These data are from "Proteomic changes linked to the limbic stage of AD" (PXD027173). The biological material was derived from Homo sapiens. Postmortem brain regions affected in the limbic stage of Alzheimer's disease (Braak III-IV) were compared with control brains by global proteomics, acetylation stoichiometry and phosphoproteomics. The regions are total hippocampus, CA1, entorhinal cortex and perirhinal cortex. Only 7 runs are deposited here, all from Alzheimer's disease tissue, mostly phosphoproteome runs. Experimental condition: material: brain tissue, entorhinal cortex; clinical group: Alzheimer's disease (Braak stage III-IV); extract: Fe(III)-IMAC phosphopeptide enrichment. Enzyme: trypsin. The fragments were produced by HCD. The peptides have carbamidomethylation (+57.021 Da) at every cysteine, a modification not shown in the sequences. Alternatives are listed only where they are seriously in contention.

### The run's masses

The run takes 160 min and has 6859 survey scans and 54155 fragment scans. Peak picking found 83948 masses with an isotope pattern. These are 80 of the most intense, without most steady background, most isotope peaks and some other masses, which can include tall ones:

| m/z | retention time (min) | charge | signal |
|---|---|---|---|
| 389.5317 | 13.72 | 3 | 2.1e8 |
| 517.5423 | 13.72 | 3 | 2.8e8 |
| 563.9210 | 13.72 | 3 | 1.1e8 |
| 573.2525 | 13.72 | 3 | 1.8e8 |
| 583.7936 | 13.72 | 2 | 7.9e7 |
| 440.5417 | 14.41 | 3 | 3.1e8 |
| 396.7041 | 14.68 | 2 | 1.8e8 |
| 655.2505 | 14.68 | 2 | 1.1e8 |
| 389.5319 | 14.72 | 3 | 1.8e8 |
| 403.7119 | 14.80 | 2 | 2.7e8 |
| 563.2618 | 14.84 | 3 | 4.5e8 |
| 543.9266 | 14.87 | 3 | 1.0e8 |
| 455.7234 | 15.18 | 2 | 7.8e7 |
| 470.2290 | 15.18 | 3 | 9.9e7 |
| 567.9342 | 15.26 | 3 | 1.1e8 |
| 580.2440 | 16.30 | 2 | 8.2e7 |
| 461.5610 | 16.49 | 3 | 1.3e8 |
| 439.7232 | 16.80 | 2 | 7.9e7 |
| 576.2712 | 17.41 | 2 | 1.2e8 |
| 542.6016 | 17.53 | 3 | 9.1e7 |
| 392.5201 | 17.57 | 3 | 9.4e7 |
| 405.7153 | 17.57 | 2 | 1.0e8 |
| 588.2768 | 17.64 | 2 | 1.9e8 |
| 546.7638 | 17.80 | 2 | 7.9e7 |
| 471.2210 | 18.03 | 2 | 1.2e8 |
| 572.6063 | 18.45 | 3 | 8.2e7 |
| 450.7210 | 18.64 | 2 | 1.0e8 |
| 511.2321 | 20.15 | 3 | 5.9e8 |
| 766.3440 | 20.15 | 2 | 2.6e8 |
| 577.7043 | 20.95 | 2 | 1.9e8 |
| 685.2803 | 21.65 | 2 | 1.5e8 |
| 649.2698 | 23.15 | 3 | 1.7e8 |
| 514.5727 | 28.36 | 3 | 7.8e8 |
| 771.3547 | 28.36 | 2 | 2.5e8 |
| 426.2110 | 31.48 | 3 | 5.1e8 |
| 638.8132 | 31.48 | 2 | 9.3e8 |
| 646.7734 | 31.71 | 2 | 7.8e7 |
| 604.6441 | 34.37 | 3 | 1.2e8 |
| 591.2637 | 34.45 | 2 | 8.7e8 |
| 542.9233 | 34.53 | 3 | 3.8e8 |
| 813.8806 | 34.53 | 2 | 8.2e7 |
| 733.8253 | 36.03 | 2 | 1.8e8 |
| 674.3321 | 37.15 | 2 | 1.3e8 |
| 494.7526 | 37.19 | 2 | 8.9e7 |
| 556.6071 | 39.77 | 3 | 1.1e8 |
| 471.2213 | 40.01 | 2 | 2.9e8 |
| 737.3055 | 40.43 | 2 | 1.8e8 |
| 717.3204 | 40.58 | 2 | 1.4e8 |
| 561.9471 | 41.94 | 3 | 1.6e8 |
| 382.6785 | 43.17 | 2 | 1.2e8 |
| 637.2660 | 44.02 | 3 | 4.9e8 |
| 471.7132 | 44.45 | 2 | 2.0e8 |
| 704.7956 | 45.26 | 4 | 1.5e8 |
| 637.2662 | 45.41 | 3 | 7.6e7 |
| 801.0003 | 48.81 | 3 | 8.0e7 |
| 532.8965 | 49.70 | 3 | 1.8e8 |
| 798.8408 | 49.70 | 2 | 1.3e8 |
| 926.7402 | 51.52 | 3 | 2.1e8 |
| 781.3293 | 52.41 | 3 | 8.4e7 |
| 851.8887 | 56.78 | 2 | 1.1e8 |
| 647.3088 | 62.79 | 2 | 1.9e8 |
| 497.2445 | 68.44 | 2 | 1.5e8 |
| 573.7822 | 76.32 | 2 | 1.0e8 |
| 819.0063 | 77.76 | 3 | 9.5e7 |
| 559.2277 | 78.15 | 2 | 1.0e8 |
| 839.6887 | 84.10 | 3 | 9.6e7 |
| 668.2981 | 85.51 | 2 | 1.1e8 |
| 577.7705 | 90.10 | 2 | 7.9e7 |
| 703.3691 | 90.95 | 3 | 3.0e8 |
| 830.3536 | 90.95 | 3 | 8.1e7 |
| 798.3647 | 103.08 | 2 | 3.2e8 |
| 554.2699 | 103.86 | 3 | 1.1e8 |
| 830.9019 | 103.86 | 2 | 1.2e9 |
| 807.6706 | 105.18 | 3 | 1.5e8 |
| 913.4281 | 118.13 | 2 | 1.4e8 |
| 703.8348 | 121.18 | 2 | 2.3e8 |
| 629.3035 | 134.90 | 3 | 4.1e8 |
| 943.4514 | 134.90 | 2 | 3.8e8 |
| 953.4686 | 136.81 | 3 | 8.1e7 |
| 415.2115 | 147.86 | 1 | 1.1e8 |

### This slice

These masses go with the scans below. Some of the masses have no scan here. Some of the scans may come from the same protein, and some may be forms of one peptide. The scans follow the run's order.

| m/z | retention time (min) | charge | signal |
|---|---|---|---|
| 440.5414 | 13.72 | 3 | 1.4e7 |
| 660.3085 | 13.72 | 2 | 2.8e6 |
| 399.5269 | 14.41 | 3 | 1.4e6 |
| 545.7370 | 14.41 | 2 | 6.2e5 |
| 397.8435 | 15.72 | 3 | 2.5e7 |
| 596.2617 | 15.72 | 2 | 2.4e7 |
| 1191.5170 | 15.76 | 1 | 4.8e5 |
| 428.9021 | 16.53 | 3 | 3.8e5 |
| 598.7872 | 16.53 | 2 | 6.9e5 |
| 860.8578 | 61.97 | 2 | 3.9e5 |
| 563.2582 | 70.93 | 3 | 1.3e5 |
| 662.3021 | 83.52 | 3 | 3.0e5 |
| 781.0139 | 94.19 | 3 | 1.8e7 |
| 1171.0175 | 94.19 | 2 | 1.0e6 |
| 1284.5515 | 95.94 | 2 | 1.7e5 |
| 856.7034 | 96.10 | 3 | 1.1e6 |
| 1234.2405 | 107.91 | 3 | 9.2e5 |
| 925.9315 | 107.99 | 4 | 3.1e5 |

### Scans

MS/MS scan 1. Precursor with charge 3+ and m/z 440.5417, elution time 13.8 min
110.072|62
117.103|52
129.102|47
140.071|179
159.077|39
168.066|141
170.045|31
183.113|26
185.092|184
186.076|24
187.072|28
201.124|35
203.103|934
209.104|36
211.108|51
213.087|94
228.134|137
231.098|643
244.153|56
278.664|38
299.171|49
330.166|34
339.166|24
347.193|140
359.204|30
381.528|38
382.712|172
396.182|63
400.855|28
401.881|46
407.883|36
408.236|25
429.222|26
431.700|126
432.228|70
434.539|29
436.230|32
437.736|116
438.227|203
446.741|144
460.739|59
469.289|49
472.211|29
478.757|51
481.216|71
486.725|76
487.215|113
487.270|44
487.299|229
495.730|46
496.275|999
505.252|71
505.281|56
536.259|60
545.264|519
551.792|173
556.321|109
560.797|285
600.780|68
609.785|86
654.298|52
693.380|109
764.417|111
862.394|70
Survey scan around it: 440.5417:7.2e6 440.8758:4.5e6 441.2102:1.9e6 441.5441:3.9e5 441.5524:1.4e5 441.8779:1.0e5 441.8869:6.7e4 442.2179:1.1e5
Hits:
1. TEVQAHS[+79.9663]PSRK	0.99
From: Microtubule-associated protein 2 (MAP2, P11137)
Ions assigned:
- y4, 487.299
- y4++, 244.153
- y5, 654.298
- y6++, 396.182
- y7, 862.394
- y7++, 431.700
- y8++, 495.730
- y9++, 545.264
- y10++, 609.785
- b2, 231.098
- b3, 330.166
- y1-H2O, 129.102
- y4-H2O, 469.289
- y5-H3PO4, 556.321
- y5-H3PO4++, 278.664
- y6-H3PO4, 693.380
- y6-H3PO4++, 347.193
- y7-H3PO4, 764.417
- y7-H3PO4++, 382.712
- y8-H3PO4++, 446.741
- y8-H2O++, 486.725
- y8-NH3++, 487.215
- y9-H3PO4++, 496.275
- y9-H2O++, 536.259
- y10-H3PO4++, 560.797
- y10-H2O++, 600.780
- b2-H2O, 213.087
- a2, 203.103
- precursor-H3PO4+++, 407.883
- precursor-H2O+++, 434.539
- internal PS, 185.092
- internal AH, 209.104
- internal VQ, 228.134
- internal VQA, 299.171
- internal VQAH, 436.230
- imm(H), 110.072

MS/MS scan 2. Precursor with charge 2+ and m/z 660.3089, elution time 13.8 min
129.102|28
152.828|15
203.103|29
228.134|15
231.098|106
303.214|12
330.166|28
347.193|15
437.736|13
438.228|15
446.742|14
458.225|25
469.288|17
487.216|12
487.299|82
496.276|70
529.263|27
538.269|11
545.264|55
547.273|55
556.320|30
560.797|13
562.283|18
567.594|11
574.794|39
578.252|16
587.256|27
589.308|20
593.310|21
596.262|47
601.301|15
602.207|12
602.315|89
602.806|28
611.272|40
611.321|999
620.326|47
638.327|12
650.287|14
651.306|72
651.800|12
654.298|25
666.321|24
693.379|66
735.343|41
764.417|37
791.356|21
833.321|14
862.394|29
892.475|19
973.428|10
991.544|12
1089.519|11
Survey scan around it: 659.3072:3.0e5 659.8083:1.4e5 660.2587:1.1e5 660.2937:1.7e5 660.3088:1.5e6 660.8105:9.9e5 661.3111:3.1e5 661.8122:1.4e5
The same neutral mass as scan 1, in a different charge state and at about the same time. The peaks in common include scan 1's b2, b3, y4, y5, y7 and y9++.
Hits:
1. TEVQAHS[+79.9663]PSRK	0.99
From: Microtubule-associated protein 2 (MAP2, P11137)
Ions assigned:
- y2, 303.214
- y4, 487.299
- y5, 654.298
- y6, 791.356
- y7, 862.394
- y9, 1089.519
- y9++, 545.264
- b2, 231.098
- b3, 330.166
- b4, 458.225
- b5, 529.263
- b6, 666.321
- b7, 833.321
- b10++, 587.256
- y1-H2O, 129.102
- y4-H2O, 469.288
- y5-H3PO4, 556.320
- y6-H3PO4, 693.379
- y6-H3PO4++, 347.193
- y7-H3PO4, 764.417
- y8-H3PO4, 892.475
- y8-NH3, 973.428
- y8-H3PO4++, 446.742
- y8-NH3++, 487.216
- y9-H3PO4, 991.544
- y9-H3PO4++, 496.276
- y10-H3PO4++, 560.797
- b7-H3PO4, 735.343
- b10-H3PO4++, 538.269
- b10-H2O++, 578.252
- a2, 203.103
- a6, 638.327
- precursor-H3PO4++, 611.321
- precursor-H2O++, 651.306
- precursor-NH3++, 651.800
- internal VQ, 228.134

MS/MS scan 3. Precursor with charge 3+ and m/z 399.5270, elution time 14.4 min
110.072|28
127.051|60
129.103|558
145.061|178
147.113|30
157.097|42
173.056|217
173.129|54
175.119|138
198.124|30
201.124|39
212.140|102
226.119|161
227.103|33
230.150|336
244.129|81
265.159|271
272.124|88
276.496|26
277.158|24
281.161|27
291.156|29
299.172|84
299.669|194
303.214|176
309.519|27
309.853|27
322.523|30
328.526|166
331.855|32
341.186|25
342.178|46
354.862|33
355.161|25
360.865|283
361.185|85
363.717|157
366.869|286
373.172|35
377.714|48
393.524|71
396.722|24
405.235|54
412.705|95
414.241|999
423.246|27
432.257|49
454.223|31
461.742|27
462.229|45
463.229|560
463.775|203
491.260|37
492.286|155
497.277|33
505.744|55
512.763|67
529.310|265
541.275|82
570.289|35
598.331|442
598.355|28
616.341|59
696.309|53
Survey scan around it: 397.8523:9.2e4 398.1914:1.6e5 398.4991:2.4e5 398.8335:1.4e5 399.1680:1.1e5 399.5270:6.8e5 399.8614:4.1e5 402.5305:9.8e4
Hits:
1. DGVTKS[+79.9663]PEKR	0.99
From: Microtubule-associated protein 2 (MAP2, P11137)
Ions assigned:
- y1, 175.119
- y2, 303.214
- y3, 432.257
- y4, 529.310
- y4++, 265.159
- y5, 696.309
- y6++, 412.705
- y7++, 463.229
- y8++, 512.763
- y8+++, 342.178
- y9++, 541.275
- y9+++, 361.185
- b2, 173.056
- b3, 272.124
- b4, 373.172
- y5-H3PO4, 598.331
- y5-H3PO4++, 299.669
- y6-H3PO4++, 363.717
- y7-H2O++, 454.223
- y8-H3PO4++, 463.775
- y9-H3PO4++, 492.286
- b4-H2O, 355.161
- b6-H3PO4, 570.289
- a2, 145.061
- a3, 244.129
- precursor-H3PO4+++, 366.869
- precursor-H2O+++, 393.524
- internal GV-CO, 129.103
- internal GV, 157.097
- internal VT-CO, 173.129
- internal VT, 201.124
- internal TK-H2O, 212.140
- internal PE, 227.103
- internal TK, 230.150

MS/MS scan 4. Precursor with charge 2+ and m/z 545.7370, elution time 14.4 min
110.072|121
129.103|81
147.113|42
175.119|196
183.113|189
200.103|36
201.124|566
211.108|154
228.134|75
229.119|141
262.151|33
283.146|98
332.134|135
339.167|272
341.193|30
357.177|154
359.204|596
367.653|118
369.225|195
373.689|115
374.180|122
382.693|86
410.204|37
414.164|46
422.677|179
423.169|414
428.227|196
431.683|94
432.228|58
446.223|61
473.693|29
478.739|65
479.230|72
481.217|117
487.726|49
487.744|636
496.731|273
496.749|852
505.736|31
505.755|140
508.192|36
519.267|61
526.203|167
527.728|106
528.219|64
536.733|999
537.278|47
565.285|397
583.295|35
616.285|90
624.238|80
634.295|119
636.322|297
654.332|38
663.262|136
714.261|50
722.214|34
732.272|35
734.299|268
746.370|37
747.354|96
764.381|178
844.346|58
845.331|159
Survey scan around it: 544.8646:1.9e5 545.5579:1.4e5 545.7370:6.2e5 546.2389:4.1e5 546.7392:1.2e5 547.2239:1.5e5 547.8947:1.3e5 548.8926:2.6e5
Hits:
1. EVQAHS[+79.9663]PSR	0.99
From: Microtubule-associated protein 2 (MAP2, P11137)
Ions assigned:
- y1, 175.119
- y2, 262.151
- y3, 359.204
- y4, 526.203
- y5, 663.262
- y5++, 332.134
- y6, 734.299
- y6++, 367.653
- y7++, 431.683
- y8++, 481.217
- b2, 229.119
- b3, 357.177
- b6, 732.272
- y3-H2O, 341.193
- y4-H3PO4, 428.227
- y4-H2O, 508.192
- y5-H3PO4, 565.285
- y5-H3PO4++, 283.146
- y6-H3PO4, 636.322
- y7-H3PO4, 764.381
- y7-H2O, 844.346
- y7-NH3, 845.331
- y7-H3PO4++, 382.693
- y7-H2O++, 422.677
- y7-NH3++, 423.169
- y8-H3PO4++, 432.228
- b2-H2O, 211.108
- b3-H2O, 339.167
- b4-H2O, 410.204
- b6-H3PO4, 634.295
- b6-H2O, 714.261
- a2, 201.124
- precursor-H3PO4++, 496.749
- precursor-H2O++, 536.733
- internal QA, 200.103
- internal VQ, 228.134
- imm(H), 110.072

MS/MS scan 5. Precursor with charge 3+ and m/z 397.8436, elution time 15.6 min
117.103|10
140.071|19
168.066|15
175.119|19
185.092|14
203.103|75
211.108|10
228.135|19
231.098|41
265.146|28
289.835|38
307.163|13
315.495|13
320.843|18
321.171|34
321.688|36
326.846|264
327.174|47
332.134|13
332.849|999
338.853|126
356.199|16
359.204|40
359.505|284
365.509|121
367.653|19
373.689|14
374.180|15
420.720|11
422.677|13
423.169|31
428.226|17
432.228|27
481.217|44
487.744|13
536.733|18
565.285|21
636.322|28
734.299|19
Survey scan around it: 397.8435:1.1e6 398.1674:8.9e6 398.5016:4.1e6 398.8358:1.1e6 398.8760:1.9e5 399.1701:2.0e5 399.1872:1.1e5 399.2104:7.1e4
Against scan 4, the neutral mass is about 101.05 Da heavier. Shared peaks include that scan's y1, y3, y5++, y6, y6++ and y8++.
Hits:
1. TEVQAHS[+79.9663]PSR	0.98
From: Microtubule-associated protein 2 (MAP2, P11137)
Ions assigned:
- y1, 175.119
- y3, 359.204
- y5++, 332.134
- y6, 734.299
- y6++, 367.653
- y8++, 481.217
- b2, 231.098
- y4-H3PO4, 428.226
- y5-H3PO4, 565.285
- y6-H3PO4, 636.322
- y7-H2O++, 422.677
- y7-NH3++, 423.169
- y8-H3PO4++, 432.228
- y9-H2O++, 536.733
- a2, 203.103

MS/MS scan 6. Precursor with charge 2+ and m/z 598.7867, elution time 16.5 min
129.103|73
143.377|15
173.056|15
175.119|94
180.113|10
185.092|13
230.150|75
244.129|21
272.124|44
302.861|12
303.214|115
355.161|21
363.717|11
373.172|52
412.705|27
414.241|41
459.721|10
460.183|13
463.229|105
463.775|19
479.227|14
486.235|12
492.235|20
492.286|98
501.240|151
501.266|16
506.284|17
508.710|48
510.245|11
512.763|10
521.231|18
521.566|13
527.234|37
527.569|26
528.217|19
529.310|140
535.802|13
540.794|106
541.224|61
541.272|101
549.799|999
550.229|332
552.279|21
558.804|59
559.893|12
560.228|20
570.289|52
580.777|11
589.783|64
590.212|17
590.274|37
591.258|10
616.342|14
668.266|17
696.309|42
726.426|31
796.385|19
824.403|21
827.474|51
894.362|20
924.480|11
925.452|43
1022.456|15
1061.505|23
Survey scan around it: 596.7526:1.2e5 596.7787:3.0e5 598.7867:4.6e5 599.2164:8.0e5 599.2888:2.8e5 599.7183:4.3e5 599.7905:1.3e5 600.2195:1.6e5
The same neutral mass as scan 3, at another charge, but 2 min later. Recurring here: scan 3's y1, y2, y4, y5, y6++, y7++, y8++ and y9++.
Hits:
1. DGVTKS[+79.9663]PEKR	0.99
From: Microtubule-associated protein 2 (MAP2, P11137)
Ions assigned:
- y1, 175.119
- y2, 303.214
- y4, 529.310
- y5, 696.309
- y6, 824.403
- y6++, 412.705
- y7, 925.452
- y7++, 463.229
- y8++, 512.763
- y9++, 541.272
- b2, 173.056
- b3, 272.124
- b4, 373.172
- b5, 501.266
- b6, 668.266
- b8, 894.362
- b9, 1022.456
- y6-H3PO4, 726.426
- y6-H3PO4++, 363.717
- y7-H3PO4, 827.474
- y8-H3PO4++, 463.775
- y9-H3PO4++, 492.286
- b4-H2O, 355.161
- b6-H3PO4, 570.289
- b8-H3PO4, 796.385
- b9-H3PO4, 924.480
- a3, 244.129
- precursor-H3PO4++, 549.799
- precursor-H2O++, 589.783
- precursor-NH3++, 590.274
- internal TK, 230.150

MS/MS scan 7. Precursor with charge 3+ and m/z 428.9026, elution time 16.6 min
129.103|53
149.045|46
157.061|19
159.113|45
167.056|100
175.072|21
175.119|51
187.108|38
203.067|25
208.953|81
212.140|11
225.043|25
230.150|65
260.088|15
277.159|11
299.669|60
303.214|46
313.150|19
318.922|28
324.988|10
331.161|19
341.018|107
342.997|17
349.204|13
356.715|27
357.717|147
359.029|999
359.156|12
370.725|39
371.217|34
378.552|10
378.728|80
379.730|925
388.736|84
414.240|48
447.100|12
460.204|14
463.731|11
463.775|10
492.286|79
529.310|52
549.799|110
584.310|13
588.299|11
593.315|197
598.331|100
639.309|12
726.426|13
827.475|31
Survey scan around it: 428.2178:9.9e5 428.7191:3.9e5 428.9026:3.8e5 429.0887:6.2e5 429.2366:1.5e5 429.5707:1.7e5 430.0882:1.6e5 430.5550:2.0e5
Compared with scan 3, the neutral mass is about 88.13 Da heavier. The peaks in common include scan 3's y1, y2 and y4.
Hits:
1. VSDGVTKS[-18.0106]PEKR	0.90
From: Microtubule-associated protein 2 (MAP2, P11137)
Ions assigned:
- y1, 175.119
- y2, 303.214
- y4, 529.310
- y5, 598.331
- y5++, 299.669
- y6, 726.426
- y7, 827.475
- y7++, 414.240
- y8++, 463.775
- y9++, 492.286
- y10++, 549.799
- y11++, 593.315
- b2, 187.108
- b4, 359.156
- y11-H2O++, 584.310
- a2, 159.113
- a4, 331.161
- internal SDG, 260.088

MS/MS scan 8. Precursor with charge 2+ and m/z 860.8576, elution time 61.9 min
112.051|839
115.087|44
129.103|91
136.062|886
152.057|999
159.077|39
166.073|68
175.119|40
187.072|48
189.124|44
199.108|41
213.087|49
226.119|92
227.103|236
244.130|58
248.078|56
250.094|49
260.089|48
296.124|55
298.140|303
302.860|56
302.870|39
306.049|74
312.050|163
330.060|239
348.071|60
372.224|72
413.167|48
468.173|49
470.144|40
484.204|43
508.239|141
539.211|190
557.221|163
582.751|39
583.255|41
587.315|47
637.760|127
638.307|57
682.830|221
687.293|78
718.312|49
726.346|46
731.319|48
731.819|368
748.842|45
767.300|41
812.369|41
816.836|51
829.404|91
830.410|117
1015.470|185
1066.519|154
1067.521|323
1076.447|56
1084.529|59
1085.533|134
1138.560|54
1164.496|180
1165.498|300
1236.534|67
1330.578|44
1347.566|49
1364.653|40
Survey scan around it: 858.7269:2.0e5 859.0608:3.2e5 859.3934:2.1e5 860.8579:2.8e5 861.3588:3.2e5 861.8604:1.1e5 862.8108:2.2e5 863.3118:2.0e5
Hits:
1. DGSPEAPAS[+79.9663]PEREEVA	0.80
2. another sequence or form	0.20
From: Microtubule-associated protein 2 (MAP2, P11137), if the peptide is right
Ions assigned:
- y2, 189.124
- y7, 829.404
- y10, 1164.496
- y10++, 582.751
- y13++, 731.319
- b3, 260.089
- b6, 557.221
- b12++, 637.760
- y10-H3PO4, 1066.519
- b5-H2O, 468.173
- b6-H2O, 539.211
- y10++ iso1, 583.255

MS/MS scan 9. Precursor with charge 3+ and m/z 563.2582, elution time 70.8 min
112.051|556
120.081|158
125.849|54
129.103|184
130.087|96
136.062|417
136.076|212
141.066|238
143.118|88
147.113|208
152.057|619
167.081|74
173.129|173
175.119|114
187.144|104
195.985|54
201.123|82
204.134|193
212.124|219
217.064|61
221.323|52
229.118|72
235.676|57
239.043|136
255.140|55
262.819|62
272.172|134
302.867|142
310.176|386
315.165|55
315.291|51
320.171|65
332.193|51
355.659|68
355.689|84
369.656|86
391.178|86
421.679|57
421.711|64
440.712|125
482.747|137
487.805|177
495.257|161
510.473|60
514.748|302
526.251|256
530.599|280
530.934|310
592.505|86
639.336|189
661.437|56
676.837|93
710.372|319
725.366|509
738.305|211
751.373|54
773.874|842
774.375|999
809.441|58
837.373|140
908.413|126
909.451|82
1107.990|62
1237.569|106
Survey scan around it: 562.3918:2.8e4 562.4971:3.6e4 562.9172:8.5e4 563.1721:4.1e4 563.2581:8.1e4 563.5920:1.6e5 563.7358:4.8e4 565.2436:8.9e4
Hits:
1. AS[+79.9663]PEREEVALSEYK	0.99
From: Microtubule-associated protein 2 (MAP2, P11137)
Ions assigned:
- y1, 147.113
- y2, 310.176
- y4, 526.251
- y5, 639.336
- y5++, 320.171
- y6, 710.372
- y6++, 355.689
- y7, 809.441
- y11++, 676.837
- y12++, 725.366
- b2, 239.043
- y1-H2O, 129.103
- y1-NH3, 130.087
- b2-H3PO4, 141.066
- b7-H3PO4++, 391.178
- b8-H3PO4++, 440.712
- precursor-H3PO4+++, 530.599
- imm(Y), 136.076
- precursor-H3PO4+++ iso1, 530.934

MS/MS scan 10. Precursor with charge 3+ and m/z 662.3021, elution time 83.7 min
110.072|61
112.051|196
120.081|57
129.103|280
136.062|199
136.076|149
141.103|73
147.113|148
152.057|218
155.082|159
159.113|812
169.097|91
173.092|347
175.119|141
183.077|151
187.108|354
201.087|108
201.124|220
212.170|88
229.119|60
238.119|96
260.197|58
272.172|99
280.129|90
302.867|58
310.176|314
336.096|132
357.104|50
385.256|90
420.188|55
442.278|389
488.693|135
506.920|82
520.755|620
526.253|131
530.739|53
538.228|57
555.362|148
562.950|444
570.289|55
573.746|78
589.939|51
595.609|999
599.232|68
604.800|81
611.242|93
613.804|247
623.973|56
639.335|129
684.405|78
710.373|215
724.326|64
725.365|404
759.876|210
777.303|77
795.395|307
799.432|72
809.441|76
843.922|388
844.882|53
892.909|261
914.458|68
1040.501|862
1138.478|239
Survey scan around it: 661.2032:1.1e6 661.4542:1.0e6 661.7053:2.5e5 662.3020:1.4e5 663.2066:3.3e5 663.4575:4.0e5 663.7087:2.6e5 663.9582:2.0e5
Compared with scan 9, this peptide measures about 297.13 Da heavier. Recurring here: scan 9's y1, y2, y4, y5, y6, y7 and y12++.
Hits:
1. EAPAS[+79.9663]PEREEVALSEYK	0.99
From: Microtubule-associated protein 2 (MAP2, P11137)
Ions assigned:
- y1, 147.113
- y2, 310.176
- y4, 526.253
- y5, 639.335
- y6, 710.373
- y7, 809.441
- y12++, 725.365
- y15++, 892.909
- y15+++, 595.609
- b2, 201.087
- y1-H2O, 129.103
- y13-H3PO4++, 759.876
- y14-H3PO4++, 795.395
- y15-H3PO4++, 843.922
- b2-H2O, 183.077
- b3-H2O, 280.129
- a2, 173.092
- internal PAS[+79.9663], 336.096
- imm(Y), 136.076

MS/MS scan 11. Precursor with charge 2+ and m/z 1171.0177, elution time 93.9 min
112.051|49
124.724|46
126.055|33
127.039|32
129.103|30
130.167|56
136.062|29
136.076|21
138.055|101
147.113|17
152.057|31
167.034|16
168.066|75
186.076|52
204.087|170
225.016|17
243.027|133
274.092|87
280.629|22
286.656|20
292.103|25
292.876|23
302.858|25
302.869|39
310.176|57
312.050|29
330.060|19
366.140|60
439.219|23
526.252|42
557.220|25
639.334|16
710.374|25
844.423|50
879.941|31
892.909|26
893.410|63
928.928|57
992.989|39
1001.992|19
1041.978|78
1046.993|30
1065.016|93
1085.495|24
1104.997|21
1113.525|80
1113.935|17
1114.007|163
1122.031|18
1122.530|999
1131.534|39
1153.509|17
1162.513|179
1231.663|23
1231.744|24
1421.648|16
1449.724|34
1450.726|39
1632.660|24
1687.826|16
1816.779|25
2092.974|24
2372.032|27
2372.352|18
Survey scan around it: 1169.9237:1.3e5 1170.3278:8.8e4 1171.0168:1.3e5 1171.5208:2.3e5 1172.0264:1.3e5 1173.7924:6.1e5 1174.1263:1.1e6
Compared with scan 10, this peptide measures about 356.14 Da heavier. Recurring here: scan 10's y1, y2, y4, y5, y6 and y15++. Shifted by that mass: that scan's b2 to 557.220 (b6 here).
Hits:
1. DGSPEAPAS[+79.9663]PEREEVALSEYK	0.90
From: Microtubule-associated protein 2 (MAP2, P11137)
Ions assigned:
- y1, 147.113
- y2, 310.176
- y3, 439.219
- y4, 526.252
- y5, 639.334
- y6, 710.374
- y12, 1449.724
- y15++, 892.909
- b6, 557.220
- y1-H2O, 129.103
- y20-NH3++, 1104.997
- precursor-H3PO4++, 1122.031
- precursor-NH3++, 1162.513
- imm(Y), 136.076
- y12 iso1, 1450.726

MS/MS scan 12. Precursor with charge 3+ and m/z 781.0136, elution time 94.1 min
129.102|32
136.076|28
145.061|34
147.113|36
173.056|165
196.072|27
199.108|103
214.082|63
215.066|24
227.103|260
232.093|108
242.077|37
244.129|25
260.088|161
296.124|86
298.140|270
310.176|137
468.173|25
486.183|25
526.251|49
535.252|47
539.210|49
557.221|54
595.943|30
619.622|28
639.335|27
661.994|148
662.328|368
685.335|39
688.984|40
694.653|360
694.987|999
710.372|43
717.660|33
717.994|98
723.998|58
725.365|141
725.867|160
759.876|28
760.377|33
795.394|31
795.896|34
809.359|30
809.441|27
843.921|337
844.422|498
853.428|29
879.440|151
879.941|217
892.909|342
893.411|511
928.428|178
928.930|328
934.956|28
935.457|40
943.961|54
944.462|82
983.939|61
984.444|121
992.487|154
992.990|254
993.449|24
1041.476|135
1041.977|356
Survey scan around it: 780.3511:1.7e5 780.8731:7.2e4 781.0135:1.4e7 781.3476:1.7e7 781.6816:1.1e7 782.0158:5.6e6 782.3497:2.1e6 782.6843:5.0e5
The same neutral mass as scan 11, in a different charge state and at about the same time. Shared peaks include scan 11's b6, y1, y2, y4, y5, y6 and y15++.
Hits:
1. DGSPEAPAS[+79.9663]PEREEVALSEYK	0.99
From: Microtubule-associated protein 2 (MAP2, P11137)
Ions assigned:
- y1, 147.113
- y2, 310.176
- y4, 526.251
- y5, 639.335
- y6, 710.372
- y7, 809.441
- y12++, 725.365
- y15++, 892.909
- y16++, 928.428
- y18++, 1041.476
- y18+++, 694.653
- b2, 173.056
- b3, 260.088
- b5, 486.183
- b6, 557.221
- y1-H2O, 129.102
- y13-H3PO4++, 759.876
- y14-H3PO4++, 795.394
- y15-H3PO4++, 843.921
- y16-H3PO4++, 879.440
- y17-H3PO4++, 943.961
- y17-H2O++, 983.939
- y17-NH3++, 984.444
- y18-H3PO4++, 992.487
- b3-H2O, 242.077
- b5-H2O, 468.173
- b6-H2O, 539.210
- a2, 145.061
- a3, 232.093
- internal PEA, 298.140
- imm(Y), 136.076
- y12++ iso1, 725.867
- y13-H3PO4++ iso1, 760.377
- y14-H3PO4++ iso1, 795.896
- y15-H3PO4++ iso1, 844.422
- y16-H3PO4++ iso1, 879.941
- y15++ iso1, 893.411
- y16++ iso1, 928.930
- y17-H3PO4++ iso1, 944.462
- y18-H3PO4++ iso1, 992.990

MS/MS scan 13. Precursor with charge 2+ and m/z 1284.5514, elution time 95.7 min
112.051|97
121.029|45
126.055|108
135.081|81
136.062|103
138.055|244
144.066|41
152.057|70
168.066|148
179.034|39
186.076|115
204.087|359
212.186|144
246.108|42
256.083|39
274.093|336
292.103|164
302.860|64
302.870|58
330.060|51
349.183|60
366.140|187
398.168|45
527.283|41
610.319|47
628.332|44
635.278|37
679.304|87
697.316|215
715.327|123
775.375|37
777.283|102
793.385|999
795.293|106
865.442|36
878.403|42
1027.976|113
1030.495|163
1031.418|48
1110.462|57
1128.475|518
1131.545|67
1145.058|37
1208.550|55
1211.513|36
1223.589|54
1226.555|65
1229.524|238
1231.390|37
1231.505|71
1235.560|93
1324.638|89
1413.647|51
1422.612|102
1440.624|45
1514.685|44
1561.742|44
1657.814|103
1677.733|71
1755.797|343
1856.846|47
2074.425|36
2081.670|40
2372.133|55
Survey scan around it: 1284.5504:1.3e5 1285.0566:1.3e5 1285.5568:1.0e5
Hits:
1. SGTST[+79.9663]PTTPGSTAITPGT[+79.9663]PPSYSSR	0.55
2. SGTS[+79.9663]TPTTPGSTAITPGT[+79.9663]PPSYSSR	0.30
3. another sequence or form	0.15
The site of the modification is ambiguous.
From: Microtubule-associated protein 2 (MAP2, P11137)
Ions assigned for the leading candidate:
- y3, 349.183
- y7, 793.385
- y9, 1031.418
- y10, 1128.475
- y11, 1229.524
- y13, 1413.647
- y14, 1514.685
- y17, 1755.797
- y17++, 878.403
- y18, 1856.846
- y20++, 1027.976
- b3, 246.108
- b15, 1440.624
- y6-NH3, 679.304
- y7-H2O, 775.375
- y10-H3PO4, 1030.495
- y10-H2O, 1110.462
- y11-H3PO4, 1131.545
- y11-H2O, 1211.513
- y17-H3PO4, 1657.814
- b8-H3PO4, 715.327
- b8-H2O, 795.293
- b15-H2O, 1422.612
- b18-H3PO4, 1677.733
- precursor-H3PO4++, 1235.560
- internal PGSTAI, 527.283

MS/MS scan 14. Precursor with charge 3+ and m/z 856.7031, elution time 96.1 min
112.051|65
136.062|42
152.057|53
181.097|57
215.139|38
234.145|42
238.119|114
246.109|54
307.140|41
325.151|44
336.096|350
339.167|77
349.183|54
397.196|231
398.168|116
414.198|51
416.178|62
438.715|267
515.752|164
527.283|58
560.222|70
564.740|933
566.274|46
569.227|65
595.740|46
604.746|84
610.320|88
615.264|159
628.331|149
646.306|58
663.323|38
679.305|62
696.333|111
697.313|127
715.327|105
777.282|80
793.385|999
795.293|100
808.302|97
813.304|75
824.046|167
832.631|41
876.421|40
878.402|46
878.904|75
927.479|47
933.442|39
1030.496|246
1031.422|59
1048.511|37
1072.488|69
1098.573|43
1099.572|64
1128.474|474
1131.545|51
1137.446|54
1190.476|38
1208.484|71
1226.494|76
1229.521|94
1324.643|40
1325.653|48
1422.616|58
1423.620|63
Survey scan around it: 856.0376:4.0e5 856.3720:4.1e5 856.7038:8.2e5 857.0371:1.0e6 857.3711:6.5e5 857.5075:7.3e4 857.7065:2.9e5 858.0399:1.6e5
Hits:
1. SGTST[+79.9663]PTTPGSTAITPGT[+79.9663]PPSYSSR	0.50
2. SGTS[+79.9663]TPTTPGSTAITPGT[+79.9663]PPSYSSR	0.25
3. SGTSTPTT[+79.9663]PGSTAITPGT[+79.9663]PPSYSSR	0.05
4. another sequence or form	0.20
The site of the modification is ambiguous.
From: Microtubule-associated protein 2 (MAP2, P11137)
Ions assigned for the leading candidate:
- y3, 349.183
- y6, 696.333
- y7, 793.385
- y7++, 397.196
- y9, 1031.422
- y10, 1128.474
- y10++, 564.740
- y11, 1229.521
- y11++, 615.264
- y17++, 878.402
- b3, 246.109
- b8, 813.304
- b13, 1226.494
- y6-NH3, 679.305
- y8-H3PO4, 876.421
- y8-H3PO4++, 438.715
- y9-H3PO4, 933.442
- y10-H3PO4, 1030.496
- y10-H3PO4++, 515.752
- y11-H3PO4, 1131.545
- y11-H3PO4++, 566.274
- b5-H3PO4, 416.178
- b8-H3PO4, 715.327
- b8-H2O, 795.293
- b12-H2O, 1137.446
- b13-H2O, 1208.484
- b15-H2O, 1422.616
- precursor-H3PO4+++, 824.046
- internal IT, 215.139
- internal PGT[+79.9663], 336.096
- internal PGSTA, 414.198
- internal PGSTAI, 527.283
- y17++ iso1, 878.904
- b15-H2O iso1, 1423.620

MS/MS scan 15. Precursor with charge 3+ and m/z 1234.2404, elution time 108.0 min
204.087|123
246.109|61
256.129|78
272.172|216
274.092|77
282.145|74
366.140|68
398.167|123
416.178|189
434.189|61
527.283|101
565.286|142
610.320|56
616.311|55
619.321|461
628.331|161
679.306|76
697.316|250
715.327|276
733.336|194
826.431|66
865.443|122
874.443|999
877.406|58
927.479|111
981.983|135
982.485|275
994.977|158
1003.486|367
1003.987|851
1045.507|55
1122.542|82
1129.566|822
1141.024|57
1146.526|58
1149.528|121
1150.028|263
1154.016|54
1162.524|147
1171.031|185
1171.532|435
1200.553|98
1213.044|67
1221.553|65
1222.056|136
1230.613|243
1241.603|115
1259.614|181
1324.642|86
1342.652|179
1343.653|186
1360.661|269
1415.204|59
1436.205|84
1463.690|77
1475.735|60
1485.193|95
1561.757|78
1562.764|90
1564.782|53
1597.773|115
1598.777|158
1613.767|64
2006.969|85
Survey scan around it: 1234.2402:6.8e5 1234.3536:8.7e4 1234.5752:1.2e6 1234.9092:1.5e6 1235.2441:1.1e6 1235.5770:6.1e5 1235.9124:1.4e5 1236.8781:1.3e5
Hits:
1. SGTSTPTTPGSTAITPGT[+79.9663]PPSYSSRTPGTPGTPSYPR at M+1	0.30
2. SGTSTPTTPGSTAITPGTPPS[+79.9663]YSSRTPGTPGTPSYPR at M+1	0.20
3. SGTSTPTTPGSTAITPGTPPSYS[+79.9663]SRTPGTPGTPSYPR at M+1	0.20
4. SGTSTPTTPGSTAITPGTPPSYSS[+79.9663]RTPGTPGTPSYPR at M+1	0.15
5. another sequence or form	0.15
The site of the modification is ambiguous.
From: Microtubule-associated protein 2 (MAP2, P11137)
Ions assigned for the leading candidate:
- y2, 272.172
- y5, 619.321
- y8, 874.443
- y11, 1129.566
- y11++, 565.286
- y12, 1230.613
- b3, 246.109
- b5, 434.189
- b8, 733.336
- b13, 1146.526
- b14, 1259.614
- b15, 1360.661
- b5-H2O, 416.178
- b8-H2O, 715.327
- b14-H2O, 1241.603
- b15-H2O, 1342.652
- b18-H3PO4, 1597.773
- internal TPG, 256.129
- internal PPS, 282.145
- internal PGSTAI, 527.283
- b15-H2O iso1, 1343.653
- b18-H3PO4 iso1, 1598.777

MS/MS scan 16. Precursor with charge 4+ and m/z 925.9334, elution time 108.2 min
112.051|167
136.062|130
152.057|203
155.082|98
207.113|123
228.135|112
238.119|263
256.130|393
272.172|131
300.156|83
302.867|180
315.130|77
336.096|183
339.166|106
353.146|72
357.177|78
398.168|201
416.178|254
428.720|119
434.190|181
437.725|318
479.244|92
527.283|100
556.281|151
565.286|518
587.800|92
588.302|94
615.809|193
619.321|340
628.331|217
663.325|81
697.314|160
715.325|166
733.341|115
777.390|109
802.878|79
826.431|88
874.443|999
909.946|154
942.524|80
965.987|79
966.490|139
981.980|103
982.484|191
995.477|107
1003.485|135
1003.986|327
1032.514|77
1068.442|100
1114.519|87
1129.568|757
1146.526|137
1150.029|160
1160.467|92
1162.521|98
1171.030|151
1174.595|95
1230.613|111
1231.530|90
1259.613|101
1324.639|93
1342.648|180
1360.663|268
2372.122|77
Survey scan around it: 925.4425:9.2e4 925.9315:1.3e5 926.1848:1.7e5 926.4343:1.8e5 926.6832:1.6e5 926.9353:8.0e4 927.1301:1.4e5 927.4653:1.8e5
Hits:
1. SGTSTPTTPGSTAITPGT[+79.9663]PPSYSSRTPGTPGTPSYPR at M+1	0.50
2. SGTSTPTTPGSTAITPGTPPS[+79.9663]YSSRTPGTPGTPSYPR at M+1	0.20
3. SGTSTPTTPGSTAITPGTPPSYS[+79.9663]SRTPGTPGTPSYPR at M+1	0.10
4. SGTSTPTTPGSTAITPGTPPSYSS[+79.9663]RTPGTPGTPSYPR at M+1	0.05
5. another sequence or form	0.15
The site of the modification is ambiguous.
From: Microtubule-associated protein 2 (MAP2, P11137)
Ions assigned for the leading candidate:
- y2, 272.172
- y5, 619.321
- y7, 777.390
- y8, 874.443
- y8++, 437.725
- y10, 1032.514
- y11, 1129.568
- y11++, 565.286
- y12, 1230.613
- y12++, 615.809
- b5, 434.190
- b8, 733.341
- b13, 1146.526
- b14, 1259.613
- b15, 1360.663
- y8-H2O++, 428.720
- y9-H2O++, 479.244
- y11-H2O++, 556.281
- b4-H2O, 315.130
- b5-H2O, 416.178
- b8-H2O, 715.325
- b15-H2O, 1342.648
- b25-H3PO4, 2372.122
- internal PG, 155.082
- internal TPG-H2O, 238.119
- internal TPG, 256.130
- internal TPT, 300.156
- internal PGT[+79.9663], 336.096
- internal TTPG, 357.177
- internal PGSTAI, 527.283

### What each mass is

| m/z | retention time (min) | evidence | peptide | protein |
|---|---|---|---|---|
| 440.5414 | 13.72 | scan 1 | TEVQAHS[+79.9663]PSRK | MAP2 |
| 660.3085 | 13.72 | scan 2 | TEVQAHS[+79.9663]PSRK | MAP2 |
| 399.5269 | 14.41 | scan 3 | DGVTKS[+79.9663]PEKR | MAP2 |
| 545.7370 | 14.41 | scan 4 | EVQAHS[+79.9663]PSR | MAP2 |
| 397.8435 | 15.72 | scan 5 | TEVQAHS[+79.9663]PSR | MAP2 |
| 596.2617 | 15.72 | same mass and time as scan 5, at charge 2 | TEVQAHS[+79.9663]PSR | MAP2 |
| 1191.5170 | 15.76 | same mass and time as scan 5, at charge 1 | TEVQAHS[+79.9663]PSR | MAP2 |
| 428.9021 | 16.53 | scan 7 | VSDGVTKS[-18.0106]PEKR | MAP2 |
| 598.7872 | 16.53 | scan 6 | DGVTKS[+79.9663]PEKR | MAP2 |
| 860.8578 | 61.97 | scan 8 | DGSPEAPAS[+79.9663]PEREEVA (uncertain) | MAP2, if the peptide is right |
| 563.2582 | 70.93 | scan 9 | AS[+79.9663]PEREEVALSEYK | MAP2 |
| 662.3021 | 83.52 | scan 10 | EAPAS[+79.9663]PEREEVALSEYK | MAP2 |
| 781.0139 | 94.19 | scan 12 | DGSPEAPAS[+79.9663]PEREEVALSEYK | MAP2 |
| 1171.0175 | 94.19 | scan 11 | DGSPEAPAS[+79.9663]PEREEVALSEYK | MAP2 |
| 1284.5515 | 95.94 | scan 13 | SGTST[+79.9663]PTTPGSTAITPGT[+79.9663]PPSYSSR (site uncertain) | MAP2 |
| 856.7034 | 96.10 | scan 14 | SGTST[+79.9663]PTTPGSTAITPGT[+79.9663]PPSYSSR (site uncertain) | MAP2 |
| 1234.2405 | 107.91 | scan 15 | SGTSTPTTPGSTAITPGT[+79.9663]PPSYSSRTPGTPGTPSYPR at M+1 (site uncertain) | MAP2 |
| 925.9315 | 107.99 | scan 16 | SGTSTPTTPGSTAITPGT[+79.9663]PPSYSSRTPGTPGTPSYPR at M+1 (site uncertain) | MAP2 |

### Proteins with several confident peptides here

- Scans 1, 2, 3, 4, 5, 6, 7, 9, 10, 11, 12, 13, 14, 15 and 16: 10 peptides of Microtubule-associated protein 2 (MAP2, P11137). These scans cover residues 1345-1365, 1474-1484, 1527-1538 and 1588-1624 of its 1827 residues. Scan 8 may belong here too.